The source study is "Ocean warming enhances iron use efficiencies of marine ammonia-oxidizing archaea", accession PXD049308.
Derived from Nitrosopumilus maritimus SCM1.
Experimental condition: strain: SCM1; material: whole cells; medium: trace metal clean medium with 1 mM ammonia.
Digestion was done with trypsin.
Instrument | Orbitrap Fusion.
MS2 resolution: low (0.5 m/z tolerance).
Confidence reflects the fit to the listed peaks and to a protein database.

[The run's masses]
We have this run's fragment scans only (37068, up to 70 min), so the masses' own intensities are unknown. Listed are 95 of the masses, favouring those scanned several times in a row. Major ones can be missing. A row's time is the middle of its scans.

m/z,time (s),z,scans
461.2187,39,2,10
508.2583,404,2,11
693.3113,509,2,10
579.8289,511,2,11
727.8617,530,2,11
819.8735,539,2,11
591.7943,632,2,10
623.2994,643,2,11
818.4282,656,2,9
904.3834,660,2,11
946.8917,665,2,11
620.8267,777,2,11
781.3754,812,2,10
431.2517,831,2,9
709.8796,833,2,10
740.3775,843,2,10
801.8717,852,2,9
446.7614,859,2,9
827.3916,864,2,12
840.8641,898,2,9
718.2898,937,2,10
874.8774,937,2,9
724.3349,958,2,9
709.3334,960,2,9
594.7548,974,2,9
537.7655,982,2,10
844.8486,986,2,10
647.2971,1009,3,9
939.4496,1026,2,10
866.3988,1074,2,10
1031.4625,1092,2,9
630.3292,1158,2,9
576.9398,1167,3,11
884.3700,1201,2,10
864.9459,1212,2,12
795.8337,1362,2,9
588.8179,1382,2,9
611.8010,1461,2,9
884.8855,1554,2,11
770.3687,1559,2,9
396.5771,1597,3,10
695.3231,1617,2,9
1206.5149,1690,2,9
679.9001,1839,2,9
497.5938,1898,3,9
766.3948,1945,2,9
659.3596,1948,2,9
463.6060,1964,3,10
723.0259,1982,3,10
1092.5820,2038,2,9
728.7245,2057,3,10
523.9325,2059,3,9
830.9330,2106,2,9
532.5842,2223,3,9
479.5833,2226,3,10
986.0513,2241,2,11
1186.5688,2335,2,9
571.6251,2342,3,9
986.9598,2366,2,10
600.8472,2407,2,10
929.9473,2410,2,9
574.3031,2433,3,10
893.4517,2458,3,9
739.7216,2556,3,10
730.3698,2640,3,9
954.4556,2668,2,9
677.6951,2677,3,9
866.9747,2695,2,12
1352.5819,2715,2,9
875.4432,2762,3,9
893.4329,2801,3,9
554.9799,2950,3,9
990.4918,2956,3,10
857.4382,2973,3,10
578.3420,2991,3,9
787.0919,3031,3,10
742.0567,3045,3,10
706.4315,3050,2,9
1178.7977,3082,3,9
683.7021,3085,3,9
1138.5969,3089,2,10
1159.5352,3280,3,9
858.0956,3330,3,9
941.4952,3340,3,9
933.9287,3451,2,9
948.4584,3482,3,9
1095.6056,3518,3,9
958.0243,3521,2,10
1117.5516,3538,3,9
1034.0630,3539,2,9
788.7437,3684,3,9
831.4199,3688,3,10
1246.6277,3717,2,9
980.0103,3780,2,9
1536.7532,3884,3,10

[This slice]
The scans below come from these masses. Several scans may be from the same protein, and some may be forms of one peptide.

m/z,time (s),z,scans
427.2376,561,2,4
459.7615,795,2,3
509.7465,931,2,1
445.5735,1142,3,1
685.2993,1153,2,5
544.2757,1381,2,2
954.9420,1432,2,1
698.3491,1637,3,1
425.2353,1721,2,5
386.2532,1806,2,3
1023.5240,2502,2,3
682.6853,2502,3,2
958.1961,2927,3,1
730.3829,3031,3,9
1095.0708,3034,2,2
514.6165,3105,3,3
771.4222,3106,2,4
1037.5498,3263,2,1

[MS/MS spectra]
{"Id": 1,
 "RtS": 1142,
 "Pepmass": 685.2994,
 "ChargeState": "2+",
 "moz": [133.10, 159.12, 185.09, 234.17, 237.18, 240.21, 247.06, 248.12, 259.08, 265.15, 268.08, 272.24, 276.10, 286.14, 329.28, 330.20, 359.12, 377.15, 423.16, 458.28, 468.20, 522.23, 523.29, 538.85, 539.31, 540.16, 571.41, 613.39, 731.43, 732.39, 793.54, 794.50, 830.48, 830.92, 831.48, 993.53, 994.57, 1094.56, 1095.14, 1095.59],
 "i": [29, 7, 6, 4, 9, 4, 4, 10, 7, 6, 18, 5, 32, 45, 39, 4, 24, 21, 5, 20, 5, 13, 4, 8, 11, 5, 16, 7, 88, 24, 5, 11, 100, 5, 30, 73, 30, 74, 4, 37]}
Proposed peptide: DC[Carbamidomethyl]TYVC[Carbamidomethyl]IEGPR (confident)
From: S-methyl-5'-thioadenosine phosphorylase (mtnP, A9A3N5)
Fragment assignments: 272.24 y2, 329.28 y3, 458.28 y4, 571.41 y5, 286.14 y5²⁺, 731.43 y6, 830.48 y7, 993.53 y8, 1094.56 y9, 276.10 b2, 377.15 b3, 538.85 y9-H2O²⁺, 259.08 b2-NH3, 359.12 b3-H2O, 522.23 b4-H2O, 248.12 a2, 523.29 b4-H2O M+1, 732.39 y6 M+1, 994.57 y8 M+1

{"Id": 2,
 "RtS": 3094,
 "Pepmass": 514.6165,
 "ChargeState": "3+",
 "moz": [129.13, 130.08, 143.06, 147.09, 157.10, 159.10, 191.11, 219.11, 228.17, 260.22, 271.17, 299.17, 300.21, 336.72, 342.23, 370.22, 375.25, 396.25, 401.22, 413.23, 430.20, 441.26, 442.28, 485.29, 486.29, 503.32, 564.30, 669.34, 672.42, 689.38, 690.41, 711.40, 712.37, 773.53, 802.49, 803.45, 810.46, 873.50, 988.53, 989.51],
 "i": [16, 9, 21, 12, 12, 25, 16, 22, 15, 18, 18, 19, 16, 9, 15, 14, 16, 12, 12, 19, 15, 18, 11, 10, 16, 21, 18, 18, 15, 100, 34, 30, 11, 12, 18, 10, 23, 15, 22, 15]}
Proposed peptide: AAGVAAIDAIWQDLK (confident)
From: Citryl-CoA lyase (Nmar_1621, A9A639)
Fragment assignments: 147.09 y1, 260.22 y2, 375.25 y3, 503.32 y4, 689.38 y5, 802.49 y6, 873.50 y7, 988.53 y8, 143.06 b2, 299.17 b4, 370.22 b5, 441.26 b6, 669.34 b8, 129.13 y1-H2O, 485.29 y4-H2O, 271.17 a4, 342.23 a5, 413.23 a6, 159.10 immonium W, 690.41 y5 M+1, 803.45 y6 M+1, 989.51 y8 M+1

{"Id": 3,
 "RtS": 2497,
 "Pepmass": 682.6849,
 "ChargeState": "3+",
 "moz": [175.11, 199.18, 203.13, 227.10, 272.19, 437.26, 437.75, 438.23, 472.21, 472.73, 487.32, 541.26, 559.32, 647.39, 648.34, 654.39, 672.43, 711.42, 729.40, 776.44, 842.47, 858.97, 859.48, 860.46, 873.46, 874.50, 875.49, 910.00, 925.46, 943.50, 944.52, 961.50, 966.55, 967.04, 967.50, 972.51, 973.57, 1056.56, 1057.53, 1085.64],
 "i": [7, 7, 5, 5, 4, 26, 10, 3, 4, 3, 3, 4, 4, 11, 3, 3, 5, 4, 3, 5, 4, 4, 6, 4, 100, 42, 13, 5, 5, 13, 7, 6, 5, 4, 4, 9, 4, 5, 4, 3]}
Proposed peptide: TTGADIIGMTLVPEC[Carbamidomethyl]QLAR (confident)
From: S-methyl-5'-thioadenosine phosphorylase (mtnP, A9A3N5)
Fragment assignments: 487.32 y4, 647.39 y5, 776.44 y6, 873.46 y7, 437.26 y7²⁺, 972.51 y8, 1085.64 y9, 203.13 b2, 559.32 b6, 672.43 b7, 729.40 b8, 860.46 b9, 961.50 b10, 541.26 b6-H2O, 654.39 b7-H2O, 711.42 b8-H2O, 842.47 b9-H2O, 943.50 b10-H2O, 1056.56 b11-H2O, 648.34 y5 M+1, 874.50 y7 M+1, 944.52 b10-H2O M+1, 973.57 y8 M+1, 1057.53 b11-H2O M+1

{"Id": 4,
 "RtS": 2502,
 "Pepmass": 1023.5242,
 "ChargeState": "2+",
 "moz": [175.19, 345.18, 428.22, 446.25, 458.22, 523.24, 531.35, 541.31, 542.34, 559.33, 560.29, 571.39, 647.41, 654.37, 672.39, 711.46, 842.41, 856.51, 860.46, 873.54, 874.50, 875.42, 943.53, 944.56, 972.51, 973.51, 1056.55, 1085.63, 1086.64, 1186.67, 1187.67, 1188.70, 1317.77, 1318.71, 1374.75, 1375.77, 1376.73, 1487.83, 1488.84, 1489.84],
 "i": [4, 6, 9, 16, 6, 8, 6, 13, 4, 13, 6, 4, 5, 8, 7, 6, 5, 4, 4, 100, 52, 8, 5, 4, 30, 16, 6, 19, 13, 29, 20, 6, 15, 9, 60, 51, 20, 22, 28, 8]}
The same neutral mass as scan 3, at another charge and at about the same time. Recurring here: that scan's b6, b7, b9, y5, y7, y8 and y9.
Proposed peptide: TTGADIIGMTLVPEC[Carbamidomethyl]QLAR (confident)
From: S-methyl-5'-thioadenosine phosphorylase (mtnP, A9A3N5)
Fragment assignments: 647.41 y5, 873.54 y7, 972.51 y8, 1085.63 y9, 1186.67 y10, 1317.77 y11, 1374.75 y12, 1487.83 y13, 446.25 b5, 559.33 b6, 672.39 b7, 860.46 b9, 856.51 y7-NH3, 428.22 b5-H2O, 541.31 b6-H2O, 654.37 b7-H2O, 711.46 b8-H2O, 842.41 b9-H2O, 943.53 b10-H2O, 1056.55 b11-H2O, 531.35 a6, 560.29 b6 M+1, 874.50 y7 M+1, 973.51 y8 M+1, 1086.64 y9 M+1, 1187.67 y10 M+1, 1318.71 y11 M+1, 1375.77 y12 M+1

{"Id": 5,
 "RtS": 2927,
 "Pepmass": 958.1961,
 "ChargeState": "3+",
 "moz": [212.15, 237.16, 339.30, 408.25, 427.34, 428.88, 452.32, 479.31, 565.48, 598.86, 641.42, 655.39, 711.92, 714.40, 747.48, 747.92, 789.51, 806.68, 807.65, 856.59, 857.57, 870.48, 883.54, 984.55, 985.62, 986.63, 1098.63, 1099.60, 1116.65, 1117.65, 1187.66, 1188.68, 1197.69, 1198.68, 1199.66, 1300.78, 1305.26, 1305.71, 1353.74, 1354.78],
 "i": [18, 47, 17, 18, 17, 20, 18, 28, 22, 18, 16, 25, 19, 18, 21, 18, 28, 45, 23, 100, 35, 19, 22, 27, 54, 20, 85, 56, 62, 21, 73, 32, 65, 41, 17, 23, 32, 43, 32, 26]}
Proposed peptide: LKPIQLIPSIESAEGVVNTYQIASSSK (probable)
From: Citryl-CoA lyase (Nmar_1621, A9A639)
Fragment assignments: 408.25 y4, 479.31 y5, 883.54 y8, 984.55 y9, 1098.63 y10, 1197.69 y11, 1353.74 y13, 985.62 y19²⁺, 339.30 b3, 806.68 b7, 452.32 b4 or b8²⁺, 807.65 b7 M+1, 1099.60 y10 M+1, 1198.68 y11 M+1, 1354.78 y13 M+1

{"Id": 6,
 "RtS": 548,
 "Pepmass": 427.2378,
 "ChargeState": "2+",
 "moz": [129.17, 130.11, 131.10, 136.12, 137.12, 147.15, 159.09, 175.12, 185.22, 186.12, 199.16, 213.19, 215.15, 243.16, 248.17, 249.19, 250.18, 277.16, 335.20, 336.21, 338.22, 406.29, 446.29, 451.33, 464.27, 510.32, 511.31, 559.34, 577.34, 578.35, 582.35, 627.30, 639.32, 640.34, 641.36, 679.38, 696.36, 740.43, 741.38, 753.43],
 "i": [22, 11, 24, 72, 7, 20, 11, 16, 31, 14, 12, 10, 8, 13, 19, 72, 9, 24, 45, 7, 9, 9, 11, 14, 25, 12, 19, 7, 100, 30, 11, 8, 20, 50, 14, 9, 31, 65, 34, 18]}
Proposed peptide: IYLESTK (confident)
From: Citryl-CoA lyase (Nmar_1621, A9A639)
Fragment assignments: 147.15 y1, 248.17 y2, 335.20 y3, 464.27 y4, 577.34 y5, 740.43 y6, 277.16 b2, 129.17 y1-H2O, 446.29 y4-H2O, 559.34 y5-H2O, 249.19 a2, 679.38 a6, 136.12 immonium Y, 578.35 y5 M+1, 741.38 y6 M+1

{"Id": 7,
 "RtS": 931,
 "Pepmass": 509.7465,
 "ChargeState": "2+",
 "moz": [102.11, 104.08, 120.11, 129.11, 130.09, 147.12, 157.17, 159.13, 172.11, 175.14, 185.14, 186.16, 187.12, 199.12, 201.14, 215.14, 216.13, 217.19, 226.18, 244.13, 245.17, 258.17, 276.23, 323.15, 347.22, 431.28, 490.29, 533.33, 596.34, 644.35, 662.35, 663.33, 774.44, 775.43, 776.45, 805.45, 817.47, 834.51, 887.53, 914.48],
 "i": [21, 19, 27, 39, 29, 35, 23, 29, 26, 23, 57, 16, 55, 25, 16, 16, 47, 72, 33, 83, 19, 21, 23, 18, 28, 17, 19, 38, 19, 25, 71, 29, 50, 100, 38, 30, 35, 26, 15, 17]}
Proposed peptide: NEIEWAEK (confident)
From: Citryl-CoA lyase (Nmar_1621, A9A639)
Fragment assignments: 147.12 y1, 276.23 y2, 347.22 y3, 533.33 y4, 662.35 y5, 775.43 y6, 244.13 b2, 129.11 y1-H2O, 887.53 y7-NH3, 226.18 b2-H2O, 216.13 a2, 258.17 y2-H2O or y4-H2O²⁺, 644.35 y5-H2O or a5, 159.13 immonium W, 663.33 y5 M+1, 776.45 y6 M+1

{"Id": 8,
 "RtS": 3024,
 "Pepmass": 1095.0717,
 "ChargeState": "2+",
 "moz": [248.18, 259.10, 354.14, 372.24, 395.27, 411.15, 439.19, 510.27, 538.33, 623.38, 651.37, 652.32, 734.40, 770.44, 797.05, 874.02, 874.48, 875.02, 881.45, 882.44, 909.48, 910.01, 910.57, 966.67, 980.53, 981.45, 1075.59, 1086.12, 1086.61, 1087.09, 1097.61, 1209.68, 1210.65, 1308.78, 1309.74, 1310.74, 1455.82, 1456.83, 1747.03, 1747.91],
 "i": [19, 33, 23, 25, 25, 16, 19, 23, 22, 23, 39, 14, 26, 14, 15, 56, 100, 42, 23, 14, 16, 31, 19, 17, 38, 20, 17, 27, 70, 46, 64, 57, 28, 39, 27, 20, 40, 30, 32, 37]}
Proposed peptide: EELAPGHFVLPTQFLDFTK (confident)
From: S-methyl-5'-thioadenosine phosphorylase (mtnP, A9A3N5)
Fragment assignments: 248.18 y2, 395.27 y3, 510.27 y4, 623.38 y5, 770.44 y6, 1209.68 y10, 1308.78 y11, 1455.82 y12, 797.05 y13²⁺, 1747.03 y15, 874.02 y15²⁺, 909.48 y16²⁺, 259.10 b2, 372.24 b3, 734.40 b7, 881.45 b8, 980.53 b9, 354.14 b3-H2O, 1075.59 b10-H2O, 538.33 b10-H2O²⁺, 1086.12 precursor-H2O²⁺, 882.44 b8 M+1, 981.45 b9 M+1, 1210.65 y10 M+1, 1309.74 y11 M+1, 1456.83 y12 M+1, 1747.91 y15 M+1

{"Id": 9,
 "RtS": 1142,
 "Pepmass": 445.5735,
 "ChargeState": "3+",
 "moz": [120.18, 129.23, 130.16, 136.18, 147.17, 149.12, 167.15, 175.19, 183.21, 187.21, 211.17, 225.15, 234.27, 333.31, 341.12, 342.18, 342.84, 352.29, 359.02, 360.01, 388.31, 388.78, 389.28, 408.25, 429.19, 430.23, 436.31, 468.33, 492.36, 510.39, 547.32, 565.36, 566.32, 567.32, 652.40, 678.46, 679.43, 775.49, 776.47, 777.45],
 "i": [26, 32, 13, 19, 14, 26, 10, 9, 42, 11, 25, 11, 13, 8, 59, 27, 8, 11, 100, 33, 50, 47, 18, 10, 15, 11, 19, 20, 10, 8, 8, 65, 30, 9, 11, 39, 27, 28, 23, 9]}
Proposed peptide: HTIPPHMINFK (probable)
From: S-methyl-5'-thioadenosine phosphorylase (mtnP, A9A3N5)
Fragment assignments: 147.17 y1, 408.25 y3, 652.40 y5, 492.36 y8²⁺, 352.29 b3, 225.15 b4²⁺, 129.23 y1-H2O, 333.31 b6-H2O²⁺, 211.17 a2, 120.18 immonium F

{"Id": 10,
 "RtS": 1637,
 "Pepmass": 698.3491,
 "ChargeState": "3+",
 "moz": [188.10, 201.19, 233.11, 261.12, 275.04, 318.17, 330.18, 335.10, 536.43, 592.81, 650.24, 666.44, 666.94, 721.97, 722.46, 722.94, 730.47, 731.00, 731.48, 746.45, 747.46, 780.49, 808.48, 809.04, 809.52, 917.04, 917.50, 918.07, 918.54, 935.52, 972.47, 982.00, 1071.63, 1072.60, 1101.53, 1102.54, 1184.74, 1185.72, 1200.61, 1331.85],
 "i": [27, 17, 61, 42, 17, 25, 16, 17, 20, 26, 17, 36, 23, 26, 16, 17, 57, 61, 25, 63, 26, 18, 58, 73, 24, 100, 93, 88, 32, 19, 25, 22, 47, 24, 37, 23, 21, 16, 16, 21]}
Proposed peptide: MEGC[Carbamidomethyl]GVQFLGQIRPGSAGTK (probable)
From: Glyoxalase/bleomycin resistance protein/dioxygenase (Nmar_0953, A9A2D8)
Fragment assignments: 1071.63 y11, 536.43 y11²⁺, 1184.74 y12, 1331.85 y13, 666.44 y13²⁺, 730.47 y14²⁺, 808.48 y16²⁺, 917.04 y18²⁺, 261.12 b2, 318.17 b3, 972.47 y19-H2O²⁺, 233.11 a2, 592.81 y12²⁺ or y17³⁺, 1072.60 y11 M+1, 1185.72 y12 M+1

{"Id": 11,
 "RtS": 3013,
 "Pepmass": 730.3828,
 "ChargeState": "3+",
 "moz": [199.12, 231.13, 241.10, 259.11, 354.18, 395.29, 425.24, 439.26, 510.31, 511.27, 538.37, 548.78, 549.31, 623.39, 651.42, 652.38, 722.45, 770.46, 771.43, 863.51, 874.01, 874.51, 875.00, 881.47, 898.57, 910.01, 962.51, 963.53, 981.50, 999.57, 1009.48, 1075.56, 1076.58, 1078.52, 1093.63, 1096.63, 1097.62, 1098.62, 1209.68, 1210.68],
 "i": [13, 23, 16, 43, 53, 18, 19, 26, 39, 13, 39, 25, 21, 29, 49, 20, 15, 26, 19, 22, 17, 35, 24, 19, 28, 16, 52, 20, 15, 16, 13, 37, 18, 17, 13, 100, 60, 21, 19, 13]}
Same neutral mass as scan 8, in a different charge state and at about the same time. Shared peaks include scan 8's b2, b8, y3, y4, y5, y6, y10 and y15²⁺.
Proposed peptide: EELAPGHFVLPTQFLDFTK (confident)
From: S-methyl-5'-thioadenosine phosphorylase (mtnP, A9A3N5)
Fragment assignments: 395.29 y3, 510.31 y4, 623.39 y5, 770.46 y6, 898.57 y7, 999.57 y8, 1096.63 y9, 548.78 y9²⁺, 1209.68 y10, 874.01 y15²⁺, 259.11 b2, 881.47 b8, 1093.63 b10, 981.50 y8-H2O, 241.10 b2-H2O, 354.18 b3-H2O, 425.24 b4-H2O, 863.51 b8-H2O, 1075.56 b10-H2O, 538.37 b10-H2O²⁺, 231.13 a2 or y2-NH3, 962.51 b17-H2O²⁺ or b9-H2O, 511.27 y4 M+1, 1076.58 b10-H2O M+1, 1097.62 y9 M+1, 1210.68 y10 M+1

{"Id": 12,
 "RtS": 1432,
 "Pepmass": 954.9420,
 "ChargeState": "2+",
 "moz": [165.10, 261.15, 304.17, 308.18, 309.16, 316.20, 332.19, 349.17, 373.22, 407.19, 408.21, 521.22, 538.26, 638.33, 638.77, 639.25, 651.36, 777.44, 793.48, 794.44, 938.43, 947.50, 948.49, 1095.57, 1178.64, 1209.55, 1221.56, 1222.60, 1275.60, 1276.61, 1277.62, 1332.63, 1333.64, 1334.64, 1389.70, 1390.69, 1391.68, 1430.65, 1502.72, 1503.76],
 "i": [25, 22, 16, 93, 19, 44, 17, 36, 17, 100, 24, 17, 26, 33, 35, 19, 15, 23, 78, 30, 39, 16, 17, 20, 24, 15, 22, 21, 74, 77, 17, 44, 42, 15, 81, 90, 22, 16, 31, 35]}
Proposed peptide: FC[Carbamidomethyl]VIGGPPC[Carbamidomethyl]QPYSNANK (confident)
From: DNA (cytosine-5-)-methyltransferase (Nmar_1473, A9A4R5)
Fragment assignments: 261.15 y2, 332.19 y3, 793.48 y7, 1178.64 y10, 1275.60 y11, 638.77 y11²⁺, 1332.63 y12, 1389.70 y13, 1502.72 y14, 308.18 b2, 407.19 b3, 408.21 b3 M+1, 794.44 y7 M+1, 1333.64 y12 M+1, 1503.76 y14 M+1

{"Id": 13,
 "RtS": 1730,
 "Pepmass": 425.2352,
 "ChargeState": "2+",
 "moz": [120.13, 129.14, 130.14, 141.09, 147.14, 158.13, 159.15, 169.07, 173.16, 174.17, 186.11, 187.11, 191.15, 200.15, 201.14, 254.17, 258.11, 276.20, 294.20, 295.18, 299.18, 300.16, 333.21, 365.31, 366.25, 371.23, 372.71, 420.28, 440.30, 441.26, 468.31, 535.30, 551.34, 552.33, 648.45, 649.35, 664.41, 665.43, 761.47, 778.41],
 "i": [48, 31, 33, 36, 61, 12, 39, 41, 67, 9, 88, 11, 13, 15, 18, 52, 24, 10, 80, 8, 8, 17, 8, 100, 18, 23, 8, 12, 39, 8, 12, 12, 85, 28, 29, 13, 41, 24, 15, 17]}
Proposed peptide: ANIWAFK (confident)
From: S-methyl-5'-thioadenosine phosphorylase (mtnP, A9A3N5)
Fragment assignments: 147.14 y1, 294.20 y2, 365.31 y3, 551.34 y4, 664.41 y5, 778.41 y6, 186.11 b2, 299.18 b3, 129.14 y1-H2O, 130.14 y1-NH3, 761.47 y6-NH3, 169.07 b2-NH3, 468.31 b4-NH3, 158.13 a2, 276.20 y2-H2O or y4²⁺, 120.13 immonium F, 159.15 immonium W, 366.25 y3 M+1, 552.33 y4 M+1

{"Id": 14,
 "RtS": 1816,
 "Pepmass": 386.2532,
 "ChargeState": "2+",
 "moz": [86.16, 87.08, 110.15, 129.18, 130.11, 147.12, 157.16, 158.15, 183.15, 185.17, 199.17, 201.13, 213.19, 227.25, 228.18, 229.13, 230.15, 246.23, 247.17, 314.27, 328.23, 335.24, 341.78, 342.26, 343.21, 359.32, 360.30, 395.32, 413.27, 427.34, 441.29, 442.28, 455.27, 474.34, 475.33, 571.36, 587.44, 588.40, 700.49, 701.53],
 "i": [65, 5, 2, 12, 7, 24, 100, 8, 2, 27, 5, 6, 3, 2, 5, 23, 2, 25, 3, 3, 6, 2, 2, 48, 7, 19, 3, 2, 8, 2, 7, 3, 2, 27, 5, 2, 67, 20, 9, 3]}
Proposed peptide: ALLDLVK (confident)
From: Citryl-CoA lyase (Nmar_1621, A9A639)
Fragment assignments: 147.12 y1, 246.23 y2, 359.32 y3, 474.34 y4, 587.44 y5, 700.49 y6, 185.17 b2, 413.27 b4, 129.18 y1-H2O, 228.18 y2-H2O, 395.32 b4-H2O, 157.16 a2, 86.16 immonium L/I, 360.30 y3 M+1, 475.33 y4 M+1, 588.40 y5 M+1, 701.53 y6 M+1

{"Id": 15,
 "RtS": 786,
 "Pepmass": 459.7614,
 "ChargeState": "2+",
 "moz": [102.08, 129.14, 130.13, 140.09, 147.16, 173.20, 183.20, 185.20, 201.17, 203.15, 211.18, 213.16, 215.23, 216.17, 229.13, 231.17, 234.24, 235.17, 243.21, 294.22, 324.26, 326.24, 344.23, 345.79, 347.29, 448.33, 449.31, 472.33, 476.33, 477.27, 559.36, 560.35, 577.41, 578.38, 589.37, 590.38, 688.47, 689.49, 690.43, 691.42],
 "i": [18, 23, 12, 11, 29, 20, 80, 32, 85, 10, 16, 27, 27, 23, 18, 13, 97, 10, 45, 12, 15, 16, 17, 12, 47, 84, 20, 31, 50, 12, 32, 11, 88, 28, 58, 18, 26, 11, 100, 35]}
Proposed peptide: EVLETLSK (confident)
From: S-methyl-5'-thioadenosine phosphorylase (mtnP, A9A3N5)
Fragment assignments: 147.16 y1, 234.24 y2, 347.29 y3, 448.33 y4, 577.41 y5, 690.43 y6, 345.79 y6²⁺, 229.13 b2, 129.14 y1-H2O, 211.18 b2-H2O, 324.26 b3-H2O, 102.08 a1, 201.17 a2, 449.31 y4 M+1, 578.38 y5 M+1, 691.42 y6 M+1

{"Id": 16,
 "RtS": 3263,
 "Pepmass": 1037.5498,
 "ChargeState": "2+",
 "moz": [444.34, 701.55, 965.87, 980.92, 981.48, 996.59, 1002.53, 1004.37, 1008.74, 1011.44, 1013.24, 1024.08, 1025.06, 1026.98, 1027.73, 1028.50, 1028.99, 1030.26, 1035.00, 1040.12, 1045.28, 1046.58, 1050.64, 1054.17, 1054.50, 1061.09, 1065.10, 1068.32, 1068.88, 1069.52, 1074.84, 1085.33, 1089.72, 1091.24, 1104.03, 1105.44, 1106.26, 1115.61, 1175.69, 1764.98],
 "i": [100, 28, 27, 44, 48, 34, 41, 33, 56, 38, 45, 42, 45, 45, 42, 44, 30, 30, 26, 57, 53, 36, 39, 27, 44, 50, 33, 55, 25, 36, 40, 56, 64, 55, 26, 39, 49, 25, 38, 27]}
Proposed peptide: IPVSC[Carbamidomethyl]DNLFDVISGLPSIK (probable)
From: DNA (cytosine-5-)-methyltransferase (Nmar_1473, A9A4R5)
Fragment assignments: 444.34 y4, 701.55 y7, 1175.69 y11, 1764.98 y16, 981.48 y18²⁺, 1046.58 b9

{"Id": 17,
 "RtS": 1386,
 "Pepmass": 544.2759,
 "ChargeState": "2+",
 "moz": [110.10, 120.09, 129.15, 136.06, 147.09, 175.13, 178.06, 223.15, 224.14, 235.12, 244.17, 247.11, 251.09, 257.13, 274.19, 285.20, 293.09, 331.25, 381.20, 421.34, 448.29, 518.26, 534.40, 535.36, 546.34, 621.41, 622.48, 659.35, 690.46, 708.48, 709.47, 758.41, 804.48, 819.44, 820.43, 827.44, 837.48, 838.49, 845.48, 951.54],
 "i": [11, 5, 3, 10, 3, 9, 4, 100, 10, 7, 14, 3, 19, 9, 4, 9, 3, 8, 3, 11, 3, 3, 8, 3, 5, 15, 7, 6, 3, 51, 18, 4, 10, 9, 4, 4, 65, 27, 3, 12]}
Proposed peptide: SYESSIFVR (confident)
From: Citryl-CoA lyase (Nmar_1621, A9A639)
Fragment assignments: 175.13 y1, 274.19 y2, 421.34 y3, 534.40 y4, 621.41 y5, 708.48 y6, 837.48 y7, 251.09 b2, 257.13 y2-NH3, 690.46 y6-H2O, 819.44 y7-H2O, 223.15 a2, 120.09 immonium F, 136.06 immonium Y, 622.48 y5 M+1, 709.47 y6 M+1, 838.49 y7 M+1

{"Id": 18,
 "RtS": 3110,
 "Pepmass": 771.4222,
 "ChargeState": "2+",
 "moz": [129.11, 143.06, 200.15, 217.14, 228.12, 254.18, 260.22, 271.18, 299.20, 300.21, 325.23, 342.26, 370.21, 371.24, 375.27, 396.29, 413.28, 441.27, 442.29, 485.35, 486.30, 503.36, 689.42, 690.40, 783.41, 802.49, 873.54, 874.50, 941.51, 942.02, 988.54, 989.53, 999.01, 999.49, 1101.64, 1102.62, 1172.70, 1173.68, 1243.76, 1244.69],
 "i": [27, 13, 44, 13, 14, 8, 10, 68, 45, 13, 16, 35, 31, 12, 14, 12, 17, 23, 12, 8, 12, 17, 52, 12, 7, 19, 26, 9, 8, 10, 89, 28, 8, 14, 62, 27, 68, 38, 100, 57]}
Same neutral mass as scan 2, at another charge and at about the same time. The peaks in common include scan 2's b6, y2, y3, y4, y5, y6, y7 and y8.
Proposed peptide: AAGVAAIDAIWQDLK (confident)
From: Citryl-CoA lyase (Nmar_1621, A9A639)
Fragment assignments: 260.22 y2, 375.27 y3, 503.36 y4, 689.42 y5, 802.49 y6, 873.54 y7, 988.54 y8, 1101.64 y9, 1172.70 y10, 1243.76 y11, 143.06 b2, 200.15 b3, 299.20 b4, 370.21 b5, 441.27 b6, 129.11 y1-H2O, 485.35 y4-H2O, 486.30 y4-NH3, 271.18 a4, 342.26 a5, 413.28 a6, 690.40 y5 M+1, 874.50 y7 M+1, 989.53 y8 M+1, 1102.62 y9 M+1, 1173.68 y10 M+1, 1244.69 y11 M+1

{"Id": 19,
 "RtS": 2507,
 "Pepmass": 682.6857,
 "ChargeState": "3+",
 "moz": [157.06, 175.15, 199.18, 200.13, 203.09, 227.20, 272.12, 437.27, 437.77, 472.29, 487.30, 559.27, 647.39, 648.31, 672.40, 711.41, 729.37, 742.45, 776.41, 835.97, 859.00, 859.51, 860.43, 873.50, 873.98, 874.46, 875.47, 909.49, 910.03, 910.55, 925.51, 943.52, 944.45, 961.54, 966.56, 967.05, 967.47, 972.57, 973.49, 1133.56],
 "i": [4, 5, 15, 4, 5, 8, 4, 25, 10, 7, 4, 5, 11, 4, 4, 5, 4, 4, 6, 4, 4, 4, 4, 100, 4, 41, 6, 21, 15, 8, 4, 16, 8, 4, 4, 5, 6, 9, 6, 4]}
Same neutral mass as scan 4, in a different charge state and at about the same time. Shared peaks include that scan's b6, b7, y5, y7 and y8.
Proposed peptide: TTGADIIGMTLVPEC[Carbamidomethyl]QLAR (confident)
From: S-methyl-5'-thioadenosine phosphorylase (mtnP, A9A3N5)
Fragment assignments: 487.30 y4, 647.39 y5, 776.41 y6, 873.50 y7, 437.27 y7²⁺, 972.57 y8, 203.09 b2, 559.27 b6, 672.40 b7, 729.37 b8, 961.54 b10, 711.41 b8-H2O, 943.52 b10-H2O, 472.29 b10-H2O²⁺, 648.31 y5 M+1, 944.45 b10-H2O M+1, 973.49 y8 M+1

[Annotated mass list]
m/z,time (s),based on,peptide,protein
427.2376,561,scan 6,IYLESTK,Citryl-CoA lyase (A9A639)
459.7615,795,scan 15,EVLETLSK,mtnP
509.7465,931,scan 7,NEIEWAEK,Citryl-CoA lyase (A9A639)
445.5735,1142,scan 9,HTIPPHMINFK,mtnP
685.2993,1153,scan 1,DC[Carbamidomethyl]TYVC[Carbamidomethyl]IEGPR,mtnP
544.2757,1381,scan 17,SYESSIFVR,Citryl-CoA lyase (A9A639)
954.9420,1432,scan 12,FC[Carbamidomethyl]VIGGPPC[Carbamidomethyl]QPYSNANK,DNA (cytosine-5-)-methyltransferase (A9A4R5)
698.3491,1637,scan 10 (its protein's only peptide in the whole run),MEGC[Carbamidomethyl]GVQFLGQIRPGSAGTK,Glyoxalase/bleomycin resistance protein/dioxygenase (A9A2D8) (rests on one peptide)
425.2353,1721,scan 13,ANIWAFK,mtnP
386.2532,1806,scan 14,ALLDLVK,Citryl-CoA lyase (A9A639)
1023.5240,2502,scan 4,TTGADIIGMTLVPEC[Carbamidomethyl]QLAR,mtnP
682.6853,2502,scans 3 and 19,TTGADIIGMTLVPEC[Carbamidomethyl]QLAR,mtnP
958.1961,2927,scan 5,LKPIQLIPSIESAEGVVNTYQIASSSK,Citryl-CoA lyase (A9A639)
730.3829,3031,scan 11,EELAPGHFVLPTQFLDFTK,mtnP
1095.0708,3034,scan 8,EELAPGHFVLPTQFLDFTK,mtnP
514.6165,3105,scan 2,AAGVAAIDAIWQDLK,Citryl-CoA lyase (A9A639)
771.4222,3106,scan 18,AAGVAAIDAIWQDLK,Citryl-CoA lyase (A9A639)
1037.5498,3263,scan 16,IPVSC[Carbamidomethyl]DNLFDVISGLPSIK,DNA (cytosine-5-)-methyltransferase (A9A4R5)

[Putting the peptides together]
- Scans 1, 3, 4, 8, 9, 11, 13, 15 and 19: 6 peptides of S-methyl-5'-thioadenosine phosphorylase (mtnP, A9A3N5). These scans cover residues 60-77, 95-113, 156-166, 178-196 and 223-230 of its 263 residues.
- Scans 2, 5, 6, 7, 14, 17 and 18: 6 peptides of Citryl-CoA lyase (Nmar_1621, A9A639). These scans cover residues 59-67, 118-144, 184-198, 238-245, 249-255 and 278-284 of its 284 residues.
- Scans 12 and 16: 2 peptides of DNA (cytosine-5-)-methyltransferase (Nmar_1473, A9A4R5). These scans cover residues 74-90 and 183-201 of its 360 residues.